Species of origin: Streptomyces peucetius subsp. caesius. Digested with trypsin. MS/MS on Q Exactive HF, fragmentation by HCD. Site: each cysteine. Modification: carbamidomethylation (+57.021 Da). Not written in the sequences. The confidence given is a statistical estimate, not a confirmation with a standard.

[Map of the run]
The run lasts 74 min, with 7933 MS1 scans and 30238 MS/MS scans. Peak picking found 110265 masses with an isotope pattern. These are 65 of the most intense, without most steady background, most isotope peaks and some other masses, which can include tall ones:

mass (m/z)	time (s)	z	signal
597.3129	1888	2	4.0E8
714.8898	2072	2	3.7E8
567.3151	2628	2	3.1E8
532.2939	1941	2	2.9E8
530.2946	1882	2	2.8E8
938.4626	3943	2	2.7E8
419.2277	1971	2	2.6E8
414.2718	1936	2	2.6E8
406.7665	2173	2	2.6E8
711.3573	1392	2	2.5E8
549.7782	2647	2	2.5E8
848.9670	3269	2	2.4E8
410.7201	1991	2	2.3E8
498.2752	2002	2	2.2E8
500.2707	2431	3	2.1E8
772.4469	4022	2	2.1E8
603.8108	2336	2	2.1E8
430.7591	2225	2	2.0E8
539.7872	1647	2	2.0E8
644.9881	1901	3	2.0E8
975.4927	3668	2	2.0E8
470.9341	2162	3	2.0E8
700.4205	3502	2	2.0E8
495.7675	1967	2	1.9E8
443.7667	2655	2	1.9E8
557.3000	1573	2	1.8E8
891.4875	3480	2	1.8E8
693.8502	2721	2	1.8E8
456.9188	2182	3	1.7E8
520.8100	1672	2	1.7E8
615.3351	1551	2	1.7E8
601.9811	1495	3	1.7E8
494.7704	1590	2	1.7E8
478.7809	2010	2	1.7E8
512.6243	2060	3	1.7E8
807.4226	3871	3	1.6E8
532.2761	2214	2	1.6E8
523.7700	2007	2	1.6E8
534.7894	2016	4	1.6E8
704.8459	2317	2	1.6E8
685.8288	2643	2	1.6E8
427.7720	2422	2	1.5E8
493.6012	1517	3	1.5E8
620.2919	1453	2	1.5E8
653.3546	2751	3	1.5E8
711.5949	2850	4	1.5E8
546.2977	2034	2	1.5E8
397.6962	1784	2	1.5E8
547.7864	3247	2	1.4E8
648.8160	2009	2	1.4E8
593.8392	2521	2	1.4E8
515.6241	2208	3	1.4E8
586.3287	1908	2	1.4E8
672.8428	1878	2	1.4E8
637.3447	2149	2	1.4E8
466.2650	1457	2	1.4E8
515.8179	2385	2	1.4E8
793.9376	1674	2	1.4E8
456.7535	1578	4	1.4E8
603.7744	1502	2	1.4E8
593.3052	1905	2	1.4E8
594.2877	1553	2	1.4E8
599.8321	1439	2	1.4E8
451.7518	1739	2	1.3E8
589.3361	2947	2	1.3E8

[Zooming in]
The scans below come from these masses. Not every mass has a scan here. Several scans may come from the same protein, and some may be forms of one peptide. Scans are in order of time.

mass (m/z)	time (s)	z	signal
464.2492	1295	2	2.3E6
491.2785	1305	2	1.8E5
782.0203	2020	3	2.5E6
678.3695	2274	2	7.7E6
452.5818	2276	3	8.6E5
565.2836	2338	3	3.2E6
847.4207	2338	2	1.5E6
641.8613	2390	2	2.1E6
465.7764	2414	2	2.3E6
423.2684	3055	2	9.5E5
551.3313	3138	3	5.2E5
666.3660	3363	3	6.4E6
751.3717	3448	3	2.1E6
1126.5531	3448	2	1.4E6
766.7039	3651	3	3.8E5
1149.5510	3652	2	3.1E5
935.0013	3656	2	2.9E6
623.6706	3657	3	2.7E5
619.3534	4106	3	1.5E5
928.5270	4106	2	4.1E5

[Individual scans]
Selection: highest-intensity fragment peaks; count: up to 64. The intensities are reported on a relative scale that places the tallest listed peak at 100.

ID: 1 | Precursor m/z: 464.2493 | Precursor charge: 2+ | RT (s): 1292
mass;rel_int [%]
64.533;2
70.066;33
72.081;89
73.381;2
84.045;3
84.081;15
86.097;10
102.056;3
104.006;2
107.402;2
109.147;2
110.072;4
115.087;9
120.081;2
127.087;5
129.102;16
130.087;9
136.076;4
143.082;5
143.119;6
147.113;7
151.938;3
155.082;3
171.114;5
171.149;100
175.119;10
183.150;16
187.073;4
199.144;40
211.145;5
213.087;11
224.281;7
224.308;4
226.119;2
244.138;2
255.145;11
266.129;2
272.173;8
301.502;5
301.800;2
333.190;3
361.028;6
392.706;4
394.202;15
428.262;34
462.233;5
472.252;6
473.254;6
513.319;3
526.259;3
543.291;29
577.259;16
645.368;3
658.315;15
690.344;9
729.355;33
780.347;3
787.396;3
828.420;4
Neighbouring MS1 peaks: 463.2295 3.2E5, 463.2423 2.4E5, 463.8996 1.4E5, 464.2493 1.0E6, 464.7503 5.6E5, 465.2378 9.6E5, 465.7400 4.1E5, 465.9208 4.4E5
Suggested sequence: VVADN(deam)GVPR
How sure: confident
Competing matches: nothing close
Assigned peaks: y_1 at 175.119 | y_2 at 272.173 | y_4 at 428.262 | y_5 at 543.291 | y_6 at 658.315 | y_7 at 729.355 | y_8 at 828.420 | b_2 at 199.144 | y_2-NH3 at 255.145 | y_5-NH3 at 526.259 | a_2 at 171.149 | internal VA-CO at 143.119 | internal VA at 171.114 | internal AD at 187.073 | imm(P) at 70.066 | imm(V) at 72.081

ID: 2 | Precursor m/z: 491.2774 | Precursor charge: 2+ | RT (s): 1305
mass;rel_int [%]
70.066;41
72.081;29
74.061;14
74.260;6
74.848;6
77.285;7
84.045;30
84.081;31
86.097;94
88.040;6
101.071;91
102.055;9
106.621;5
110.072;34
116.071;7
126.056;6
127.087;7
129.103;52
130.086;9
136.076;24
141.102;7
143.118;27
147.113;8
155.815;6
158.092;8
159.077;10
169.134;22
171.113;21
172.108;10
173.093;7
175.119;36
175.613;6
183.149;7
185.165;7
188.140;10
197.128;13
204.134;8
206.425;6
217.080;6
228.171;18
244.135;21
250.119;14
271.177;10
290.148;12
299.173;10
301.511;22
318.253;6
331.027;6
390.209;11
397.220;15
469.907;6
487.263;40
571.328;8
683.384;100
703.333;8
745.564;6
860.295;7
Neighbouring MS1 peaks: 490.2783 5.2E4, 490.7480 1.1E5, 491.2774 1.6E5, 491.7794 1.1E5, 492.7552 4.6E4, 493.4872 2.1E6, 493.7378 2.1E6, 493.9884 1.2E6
Suggested sequence: LGQPVPAGSR
How sure: likely
Competing matches: nothing close
Assigned peaks: y_1 at 175.119 | y_4 at 390.209 | y_5 at 487.263 | y_5++ at 244.135 | y_7 at 683.384 | b_2 at 171.113 | b_3 at 299.173 | y_1-NH3 at 158.092 | y_8-H2O++ at 397.220 | a_2 at 143.118 | a_3 at 271.177 | internal PV-CO at 169.134 | internal PV at 197.128 | imm(P) at 70.066 | imm(V) at 72.081 | imm(Q-NH3) at 84.045 | imm(L/I) at 86.097 | imm(Q) at 101.071

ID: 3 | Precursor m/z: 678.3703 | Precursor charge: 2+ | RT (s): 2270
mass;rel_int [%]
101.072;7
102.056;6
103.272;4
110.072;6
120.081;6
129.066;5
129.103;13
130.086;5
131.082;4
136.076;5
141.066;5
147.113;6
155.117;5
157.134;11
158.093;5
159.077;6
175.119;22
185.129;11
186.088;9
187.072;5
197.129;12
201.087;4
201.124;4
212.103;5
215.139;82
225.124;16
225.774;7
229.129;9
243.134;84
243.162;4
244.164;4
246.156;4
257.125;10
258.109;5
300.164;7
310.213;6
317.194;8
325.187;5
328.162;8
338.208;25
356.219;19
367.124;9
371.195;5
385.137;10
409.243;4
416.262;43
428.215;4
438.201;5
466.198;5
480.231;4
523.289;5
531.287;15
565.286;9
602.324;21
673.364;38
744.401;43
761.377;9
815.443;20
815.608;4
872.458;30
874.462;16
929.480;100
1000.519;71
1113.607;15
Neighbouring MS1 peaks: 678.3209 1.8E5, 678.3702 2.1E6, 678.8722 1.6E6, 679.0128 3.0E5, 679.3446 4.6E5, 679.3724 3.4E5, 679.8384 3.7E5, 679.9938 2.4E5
Suggested sequence: ELLAGGAAAADVAAR
How sure: confident
Competing matches: nothing close
Assigned peaks: y_1 at 175.119 | y_2 at 246.156 | y_3 at 317.194 | y_4 at 416.262 | y_5 at 531.287 | y_6 at 602.324 | y_7 at 673.364 | y_8 at 744.401 | y_9 at 815.443 | y_10 at 872.458 | y_11 at 929.480 | y_12 at 1000.519 | y_13 at 1113.607 | b_2 at 243.134 | b_3 at 356.219 | y_1-NH3 at 158.093 | y_2-NH3 at 229.129 | y_3-NH3 at 300.164 | b_2-H2O at 225.124 | b_3-H2O at 338.208 | b_4-H2O at 409.243 | b_6-H2O at 523.289 | a_1 at 102.056 | a_2 at 215.139 | internal AG-CO at 101.072 | internal AG at 129.066 | internal LA-CO at 157.134 | internal AD-CO at 159.077 | internal LA at 185.129 | internal AGG at 186.088 | internal AD at 187.072 | internal AGGA at 257.125 | internal AAD at 258.109

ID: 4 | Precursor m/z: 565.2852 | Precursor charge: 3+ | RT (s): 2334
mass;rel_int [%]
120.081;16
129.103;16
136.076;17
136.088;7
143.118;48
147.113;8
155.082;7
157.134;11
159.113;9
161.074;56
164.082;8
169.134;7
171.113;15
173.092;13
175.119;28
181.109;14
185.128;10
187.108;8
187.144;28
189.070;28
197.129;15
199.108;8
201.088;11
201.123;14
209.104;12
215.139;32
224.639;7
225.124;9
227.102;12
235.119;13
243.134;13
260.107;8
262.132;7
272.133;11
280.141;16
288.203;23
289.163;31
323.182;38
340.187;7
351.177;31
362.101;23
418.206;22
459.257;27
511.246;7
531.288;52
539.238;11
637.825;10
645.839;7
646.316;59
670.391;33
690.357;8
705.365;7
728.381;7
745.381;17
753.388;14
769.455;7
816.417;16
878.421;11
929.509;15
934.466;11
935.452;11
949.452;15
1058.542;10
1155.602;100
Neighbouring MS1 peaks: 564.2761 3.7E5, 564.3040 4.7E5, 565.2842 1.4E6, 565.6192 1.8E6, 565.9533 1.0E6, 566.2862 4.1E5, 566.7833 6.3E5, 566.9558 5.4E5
Suggested sequence: GMAAAHPELAVDIENR
How sure: confident
Competing matches: nothing close
Assigned peaks: y_1 at 175.119 | y_2 at 289.163 | y_3 at 418.206 | y_4 at 531.288 | y_5 at 646.316 | y_6 at 745.381 | y_7 at 816.417 | y_8 at 929.509 | y_9 at 1058.542 | y_10 at 1155.602 | y_14++ at 753.388 | b_2 at 189.070 | b_3 at 260.107 | b_6 at 539.238 | b_9 at 878.421 | b_10 at 949.452 | y_2-NH3 at 272.133 | y_11-H2O++ at 637.825 | a_2 at 161.074 | a_6 at 511.246 | internal AV-CO at 143.118 | internal LA-CO at 157.134 | internal AV at 171.113 | internal AH-CO at 181.109 | internal LA at 185.128 | internal PE-CO at 199.108 | internal AH at 209.104 | internal EL-CO at 215.139 | internal EL-H2O at 225.124 | internal PE at 227.102 | internal HP at 235.119 | internal EL at 243.134 | internal AAH at 280.141 | internal PEL at 340.187 | internal AAAH at 351.177

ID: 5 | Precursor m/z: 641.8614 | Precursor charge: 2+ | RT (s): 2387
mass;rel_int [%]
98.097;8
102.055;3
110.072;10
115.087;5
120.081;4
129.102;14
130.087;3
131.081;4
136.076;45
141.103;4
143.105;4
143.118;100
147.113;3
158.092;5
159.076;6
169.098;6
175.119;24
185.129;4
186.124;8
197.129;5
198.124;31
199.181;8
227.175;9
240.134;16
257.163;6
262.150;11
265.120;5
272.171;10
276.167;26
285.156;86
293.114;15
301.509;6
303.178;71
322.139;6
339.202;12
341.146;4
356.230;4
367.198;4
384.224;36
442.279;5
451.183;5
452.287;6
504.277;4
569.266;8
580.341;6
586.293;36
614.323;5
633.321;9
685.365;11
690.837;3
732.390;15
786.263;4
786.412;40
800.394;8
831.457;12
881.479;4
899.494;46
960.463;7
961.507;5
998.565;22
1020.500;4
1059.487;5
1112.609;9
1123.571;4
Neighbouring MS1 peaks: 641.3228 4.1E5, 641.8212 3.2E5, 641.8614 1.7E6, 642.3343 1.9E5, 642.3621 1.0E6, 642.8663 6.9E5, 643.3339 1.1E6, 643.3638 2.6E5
Suggested sequence: none found

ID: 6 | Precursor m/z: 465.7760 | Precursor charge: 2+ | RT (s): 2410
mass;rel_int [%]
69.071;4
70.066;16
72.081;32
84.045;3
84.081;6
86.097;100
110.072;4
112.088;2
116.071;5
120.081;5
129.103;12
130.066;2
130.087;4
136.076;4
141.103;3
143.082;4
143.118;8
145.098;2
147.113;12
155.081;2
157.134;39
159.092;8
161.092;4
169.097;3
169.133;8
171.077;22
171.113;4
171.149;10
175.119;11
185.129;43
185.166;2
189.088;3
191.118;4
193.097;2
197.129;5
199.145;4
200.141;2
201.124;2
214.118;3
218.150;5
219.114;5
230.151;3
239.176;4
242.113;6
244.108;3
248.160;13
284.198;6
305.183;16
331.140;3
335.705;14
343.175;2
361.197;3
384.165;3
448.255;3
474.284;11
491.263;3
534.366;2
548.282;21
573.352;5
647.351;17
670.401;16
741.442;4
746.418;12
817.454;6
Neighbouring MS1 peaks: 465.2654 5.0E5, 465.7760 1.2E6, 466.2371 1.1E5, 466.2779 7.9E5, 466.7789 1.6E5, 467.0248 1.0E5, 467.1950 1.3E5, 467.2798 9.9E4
Suggested sequence: IAVVGWSAK
How sure: confident
Competing matches: nothing close
Assigned peaks: y_1 at 147.113 | y_2 at 218.150 | y_3 at 305.183 | y_4 at 491.263 | y_5 at 548.282 | y_6 at 647.351 | y_7 at 746.418 | y_8 at 817.454 | b_2 at 185.129 | b_3 at 284.198 | y_1-H2O at 129.103 | y_1-NH3 at 130.087 | y_2-H2O at 200.141 | y_2-NH3 at 201.124 | a_2 at 157.134 | internal AV-CO at 143.118 | internal AV at 171.113 | internal VV-CO at 171.149 | internal VV at 199.145 | internal GW at 244.108 | internal GWS at 331.140 | internal VGW at 343.175 | imm(V) at 72.081 | imm(K-NH3) at 84.081 | imm(L/I) at 86.097 | imm(W) at 159.092

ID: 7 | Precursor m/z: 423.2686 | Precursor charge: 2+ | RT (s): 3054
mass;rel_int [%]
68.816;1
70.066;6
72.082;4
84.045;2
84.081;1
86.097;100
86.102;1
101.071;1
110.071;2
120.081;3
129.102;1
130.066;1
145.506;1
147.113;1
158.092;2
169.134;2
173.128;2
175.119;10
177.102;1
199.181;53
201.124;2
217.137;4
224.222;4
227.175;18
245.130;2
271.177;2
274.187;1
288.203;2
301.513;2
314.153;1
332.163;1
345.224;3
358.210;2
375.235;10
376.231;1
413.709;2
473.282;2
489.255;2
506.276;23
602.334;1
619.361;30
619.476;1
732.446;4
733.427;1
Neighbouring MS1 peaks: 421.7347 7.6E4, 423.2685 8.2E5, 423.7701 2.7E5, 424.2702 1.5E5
Suggested sequence: LLIMSLR
How sure: confident
Competing matches: nothing close
Assigned peaks: y_1 at 175.119 | y_2 at 288.203 | y_3 at 375.235 | y_4 at 506.276 | y_5 at 619.361 | y_6 at 732.446 | b_2 at 227.175 | y_1-NH3 at 158.092 | y_2-NH3 at 271.177 | y_3-NH3 at 358.210 | y_4-NH3 at 489.255 | y_4-NH3++ at 245.130 | y_5-NH3 at 602.334 | a_2 at 199.181 | internal SL-CO at 173.128 | internal SL at 201.124 | internal IMS-H2O at 314.153 | internal IMS at 332.163 | imm(L/I) at 86.097

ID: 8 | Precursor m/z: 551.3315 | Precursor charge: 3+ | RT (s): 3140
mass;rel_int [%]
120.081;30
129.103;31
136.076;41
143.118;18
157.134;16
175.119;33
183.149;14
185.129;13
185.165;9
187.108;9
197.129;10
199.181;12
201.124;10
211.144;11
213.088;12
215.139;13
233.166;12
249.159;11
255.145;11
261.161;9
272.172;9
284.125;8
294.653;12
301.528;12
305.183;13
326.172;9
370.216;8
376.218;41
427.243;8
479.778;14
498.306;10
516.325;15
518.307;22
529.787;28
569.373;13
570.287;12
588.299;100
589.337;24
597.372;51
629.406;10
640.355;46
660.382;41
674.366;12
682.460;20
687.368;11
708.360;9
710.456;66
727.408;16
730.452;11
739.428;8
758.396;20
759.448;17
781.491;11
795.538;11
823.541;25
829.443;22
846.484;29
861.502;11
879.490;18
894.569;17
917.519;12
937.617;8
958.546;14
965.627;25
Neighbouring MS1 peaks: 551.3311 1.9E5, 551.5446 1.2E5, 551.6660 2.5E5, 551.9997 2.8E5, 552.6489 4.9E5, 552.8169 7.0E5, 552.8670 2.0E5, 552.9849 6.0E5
Suggested sequence: LRDLVILAAVPDAGTK
How sure: confident
Competing matches: nothing close
Assigned peaks: y_3 at 305.183 | y_4 at 376.218 | y_6 at 588.299 | y_6++ at 294.653 | y_7 at 687.368 | y_9 at 829.443 | b_4 at 498.306 | b_5 at 597.372 | b_6 at 710.456 | b_7 at 823.541 | b_8 at 894.569 | y_1-H2O at 129.103 | y_6-H2O at 570.287 | a_6 at 682.460 | internal PDA at 284.125

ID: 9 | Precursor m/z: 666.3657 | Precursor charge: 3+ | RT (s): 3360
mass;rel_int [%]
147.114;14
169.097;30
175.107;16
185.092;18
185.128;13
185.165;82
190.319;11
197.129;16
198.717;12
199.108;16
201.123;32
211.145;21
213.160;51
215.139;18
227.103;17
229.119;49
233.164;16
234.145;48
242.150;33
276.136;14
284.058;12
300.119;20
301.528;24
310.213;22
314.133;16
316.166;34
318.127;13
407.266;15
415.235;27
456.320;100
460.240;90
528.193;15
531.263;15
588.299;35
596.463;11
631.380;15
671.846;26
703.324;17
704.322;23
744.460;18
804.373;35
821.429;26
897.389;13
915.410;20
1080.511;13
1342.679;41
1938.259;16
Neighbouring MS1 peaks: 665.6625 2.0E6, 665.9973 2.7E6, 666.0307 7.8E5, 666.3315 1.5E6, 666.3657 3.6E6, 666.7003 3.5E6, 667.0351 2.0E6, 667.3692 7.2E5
Suggested sequence: LVVELTPDEADALGDALKK
How sure: probable
Competing matches: nothing close
Assigned peaks: y_1 at 147.114 | y_6 at 631.380 | y_7 at 744.460 | y_13 at 1342.679 | y_13++ at 671.846 | b_2 at 213.160 | a_2 at 185.165 | internal ALG at 242.150 | internal TPD at 314.133 | internal PDEAD at 528.193

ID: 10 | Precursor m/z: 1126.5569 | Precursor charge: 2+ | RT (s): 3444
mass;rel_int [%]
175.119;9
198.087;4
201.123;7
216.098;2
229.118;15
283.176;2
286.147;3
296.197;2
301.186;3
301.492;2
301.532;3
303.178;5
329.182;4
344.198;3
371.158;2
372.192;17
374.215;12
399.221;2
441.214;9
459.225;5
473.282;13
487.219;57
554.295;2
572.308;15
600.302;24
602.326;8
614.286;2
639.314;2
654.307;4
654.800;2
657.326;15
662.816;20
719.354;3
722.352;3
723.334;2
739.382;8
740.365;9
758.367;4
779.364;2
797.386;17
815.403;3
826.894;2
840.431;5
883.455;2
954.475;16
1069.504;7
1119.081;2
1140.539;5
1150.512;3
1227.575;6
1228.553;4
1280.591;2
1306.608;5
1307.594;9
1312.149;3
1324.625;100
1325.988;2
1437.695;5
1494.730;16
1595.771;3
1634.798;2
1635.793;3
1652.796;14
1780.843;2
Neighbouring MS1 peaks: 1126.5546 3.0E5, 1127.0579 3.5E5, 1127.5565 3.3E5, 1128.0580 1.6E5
Suggested sequence: (pyro)-QFLDIGTGLPSADNTHEVAQR
How sure: confident
Competing matches: nothing close
Assigned peaks: y_1 at 175.119 | y_2 at 303.178 | y_3 at 374.215 | y_4 at 473.282 | y_5 at 602.326 | y_6 at 739.382 | y_7 at 840.431 | y_8 at 954.475 | y_9 at 1069.504 | y_10 at 1140.539 | y_11 at 1227.575 | y_11++ at 614.286 | y_12 at 1324.625 | y_12++ at 662.816 | y_13 at 1437.695 | y_13++ at 719.354 | y_14 at 1494.730 | y_15 at 1595.771 | y_16 at 1652.796 | y_16++ at 826.894 | y_17++ at 883.455 | b_3 at 372.192 | b_4 at 487.219 | b_5 at 600.302 | b_6 at 657.326 | b_7 at 758.367 | b_8 at 815.403 | y_2-NH3 at 286.147 | y_6-NH3 at 722.352 | y_12-H2O at 1306.608 | y_12-NH3 at 1307.594 | y_12-NH3++ at 654.307 | y_16-H2O at 1634.798 | b_6-H2O at 639.314 | b_7-H2O at 740.365 | b_8-H2O at 797.386 | a_3 at 344.198 | a_4 at 459.225 | a_5 at 572.308 | internal NT-H2O at 198.087 | internal LD-CO at 201.123 | internal NT at 216.098 | internal LD at 229.118 | internal IGTG at 329.182 | internal PSAD at 371.158 | internal LDIG at 399.221 | y_16-H2O iso1 at 1635.793

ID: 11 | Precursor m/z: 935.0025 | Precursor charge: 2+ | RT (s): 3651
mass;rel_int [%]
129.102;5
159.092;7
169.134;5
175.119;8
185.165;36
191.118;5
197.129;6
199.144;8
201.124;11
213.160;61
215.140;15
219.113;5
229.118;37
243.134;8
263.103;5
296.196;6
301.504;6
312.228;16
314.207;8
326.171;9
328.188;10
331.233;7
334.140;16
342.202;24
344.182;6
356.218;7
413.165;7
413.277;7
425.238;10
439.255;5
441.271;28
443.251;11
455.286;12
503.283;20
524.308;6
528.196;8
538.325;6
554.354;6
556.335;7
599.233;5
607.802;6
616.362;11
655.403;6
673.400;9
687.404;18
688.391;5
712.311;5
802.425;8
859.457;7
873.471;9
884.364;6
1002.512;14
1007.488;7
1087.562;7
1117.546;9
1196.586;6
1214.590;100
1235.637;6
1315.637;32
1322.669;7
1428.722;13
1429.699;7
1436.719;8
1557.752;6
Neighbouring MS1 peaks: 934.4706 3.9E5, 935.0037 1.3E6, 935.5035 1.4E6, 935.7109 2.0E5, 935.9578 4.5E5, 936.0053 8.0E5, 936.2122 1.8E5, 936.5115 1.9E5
Against scan 9, the neutral mass is about 128.08 Da lighter. Recurring here: that scan's b_2. Moved by the same mass, divided by the ion's charge: that scan's y_6 to 503.283 (y_5 here), y_7 to 616.362 (y_6 here), y_13 to 1214.590 (y_12 here), y_13++ to 607.802 (y_12++ here).
Suggested sequence: LVVELTPDEADALGDALK
How sure: confident
Competing matches: nothing close
Assigned peaks: y_3 at 331.233 | y_5 at 503.283 | y_6 at 616.362 | y_7 at 687.404 | y_8 at 802.425 | y_9 at 873.471 | y_10 at 1002.512 | y_11 at 1117.546 | y_12 at 1214.590 | y_12++ at 607.802 | y_13 at 1315.637 | y_14 at 1428.722 | y_15 at 1557.752 | b_2 at 213.160 | b_3 at 312.228 | b_4 at 441.271 | b_5 at 554.354 | b_6 at 655.403 | y_1-H2O at 129.102 | y_3-NH3 at 314.207 | y_12-H2O at 1196.586 | a_2 at 185.165 | a_4 at 413.277 | internal LT-H2O at 197.129 | internal VV at 199.144 | internal VE-CO at 201.124 | internal LT at 215.140 | internal VE at 229.118 | internal EL at 243.134 | internal ELT-H2O at 326.171 | internal VVE at 328.188 | internal VEL at 342.202 | internal ELT at 344.182 | internal PDEA at 413.165 | internal VELT at 443.251 | internal PDEAD at 528.196 | internal PDEADA at 599.233

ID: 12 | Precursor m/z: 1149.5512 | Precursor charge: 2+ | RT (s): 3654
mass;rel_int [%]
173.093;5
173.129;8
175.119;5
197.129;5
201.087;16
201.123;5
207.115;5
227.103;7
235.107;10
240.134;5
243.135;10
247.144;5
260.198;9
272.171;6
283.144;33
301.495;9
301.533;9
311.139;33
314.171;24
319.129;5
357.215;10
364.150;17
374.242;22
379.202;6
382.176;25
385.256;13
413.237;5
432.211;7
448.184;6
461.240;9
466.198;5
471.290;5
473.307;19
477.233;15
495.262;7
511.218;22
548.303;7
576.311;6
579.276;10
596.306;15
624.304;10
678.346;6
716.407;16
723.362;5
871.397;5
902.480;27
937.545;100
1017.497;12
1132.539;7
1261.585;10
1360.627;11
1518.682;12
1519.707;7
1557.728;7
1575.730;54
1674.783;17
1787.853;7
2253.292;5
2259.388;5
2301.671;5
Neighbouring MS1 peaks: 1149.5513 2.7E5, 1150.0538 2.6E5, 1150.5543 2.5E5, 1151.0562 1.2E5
Suggested sequence: FYAELVGGTVEDDGEGWVNLK
How sure: confident
Competing matches: nothing close
Assigned peaks: y_2 at 260.198 | y_3 at 374.242 | y_4 at 473.307 | y_6 at 716.407 | y_8 at 902.480 | y_9 at 1017.497 | y_10 at 1132.539 | y_11 at 1261.585 | y_12 at 1360.627 | y_14 at 1518.682 | y_15 at 1575.730 | y_16 at 1674.783 | y_17 at 1787.853 | b_2 at 311.139 | b_3 at 382.176 | b_4 at 511.218 | b_5 at 624.304 | b_6 at 723.362 | y_3-NH3 at 357.215 | y_15-H2O at 1557.728 | a_2 at 283.144 | a_5 at 596.306 | internal AE-CO at 173.093 | internal TV-CO at 173.129 | internal AE at 201.087 | internal TV at 201.123 | internal YA at 235.107 | internal EL at 243.135 | internal AEL at 314.171 | internal YAE at 364.150 | internal AELV at 413.237 | internal YAEL at 477.233

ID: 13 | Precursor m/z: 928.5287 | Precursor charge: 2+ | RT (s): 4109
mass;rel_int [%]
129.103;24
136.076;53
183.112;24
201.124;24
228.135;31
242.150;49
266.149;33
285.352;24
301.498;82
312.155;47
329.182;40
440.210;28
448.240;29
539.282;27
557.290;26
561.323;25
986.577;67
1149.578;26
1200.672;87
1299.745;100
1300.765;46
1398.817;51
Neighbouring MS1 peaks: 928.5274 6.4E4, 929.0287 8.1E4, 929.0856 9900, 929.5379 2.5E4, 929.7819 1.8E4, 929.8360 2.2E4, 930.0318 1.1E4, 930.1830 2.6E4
Suggested sequence: ESLQVVDVAQLLLDSVK
How sure: probable
Competing matches: nothing close
Assigned peaks: y_4 at 448.240 | y_5 at 561.323 | y_9 at 986.577 | y_11 at 1200.672 | y_12 at 1299.745 | y_13 at 1398.817 | b_5 at 557.290 | y_1-H2O at 129.103 | b_3-H2O at 312.155 | b_4-H2O at 440.210 | b_5-H2O at 539.282 | internal SL-H2O at 183.112 | internal SL at 201.124 | internal QV at 228.135 | internal LQ at 242.150 | internal SLQ at 329.182

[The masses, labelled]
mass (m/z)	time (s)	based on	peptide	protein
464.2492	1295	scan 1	VVADN(deam)GVPR	-
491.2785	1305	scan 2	LGQPVPAGSR (uncertain)	(Fe-S)-binding protein (A0ABY6I8W3), if the peptide is right
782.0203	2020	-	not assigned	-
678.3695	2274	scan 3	ELLAGGAAAADVAAR	-
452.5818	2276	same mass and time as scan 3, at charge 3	ELLAGGAAAADVAAR	-
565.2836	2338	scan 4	GMAAAHPELAVDIENR	-
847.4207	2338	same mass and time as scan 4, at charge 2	GMAAAHPELAVDIENR	-
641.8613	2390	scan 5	not assigned	-
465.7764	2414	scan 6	IAVVGWSAK	-
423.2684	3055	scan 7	LLIMSLR	(Fe-S)-binding protein (A0ABY6I8W3)
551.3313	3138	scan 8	LRDLVILAAVPDAGTK	-
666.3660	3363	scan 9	LVVELTPDEADALGDALKK	DUF3117 domain-containing protein (A0ABY6IB43)
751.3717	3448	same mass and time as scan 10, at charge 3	(pyro)-QFLDIGTGLPSADNTHEVAQR	-
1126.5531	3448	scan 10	(pyro)-QFLDIGTGLPSADNTHEVAQR	-
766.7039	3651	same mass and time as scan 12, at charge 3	FYAELVGGTVEDDGEGWVNLK	-
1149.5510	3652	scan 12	FYAELVGGTVEDDGEGWVNLK	-
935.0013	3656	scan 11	LVVELTPDEADALGDALK	DUF3117 domain-containing protein (A0ABY6IB43)
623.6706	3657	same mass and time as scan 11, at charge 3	LVVELTPDEADALGDALK	DUF3117 domain-containing protein (A0ABY6IB43)
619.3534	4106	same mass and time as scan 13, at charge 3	ESLQVVDVAQLLLDSVK	(Fe-S)-binding protein (A0ABY6I8W3)
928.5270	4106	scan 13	ESLQVVDVAQLLLDSVK	(Fe-S)-binding protein (A0ABY6I8W3)

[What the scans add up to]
- Scans 7 and 13: 2 peptides of (Fe-S)-binding protein (OGH68_19520, A0ABY6I8W3). These scans cover residues 325-331 and 718-734 of its 756 residues. Scan 2 may belong here too.
- Scans 9 and 11: 2 peptides of DUF3117 domain-containing protein (OGH68_24025, A0ABY6IB43). These scans cover residues 34-52 of its 55 residues.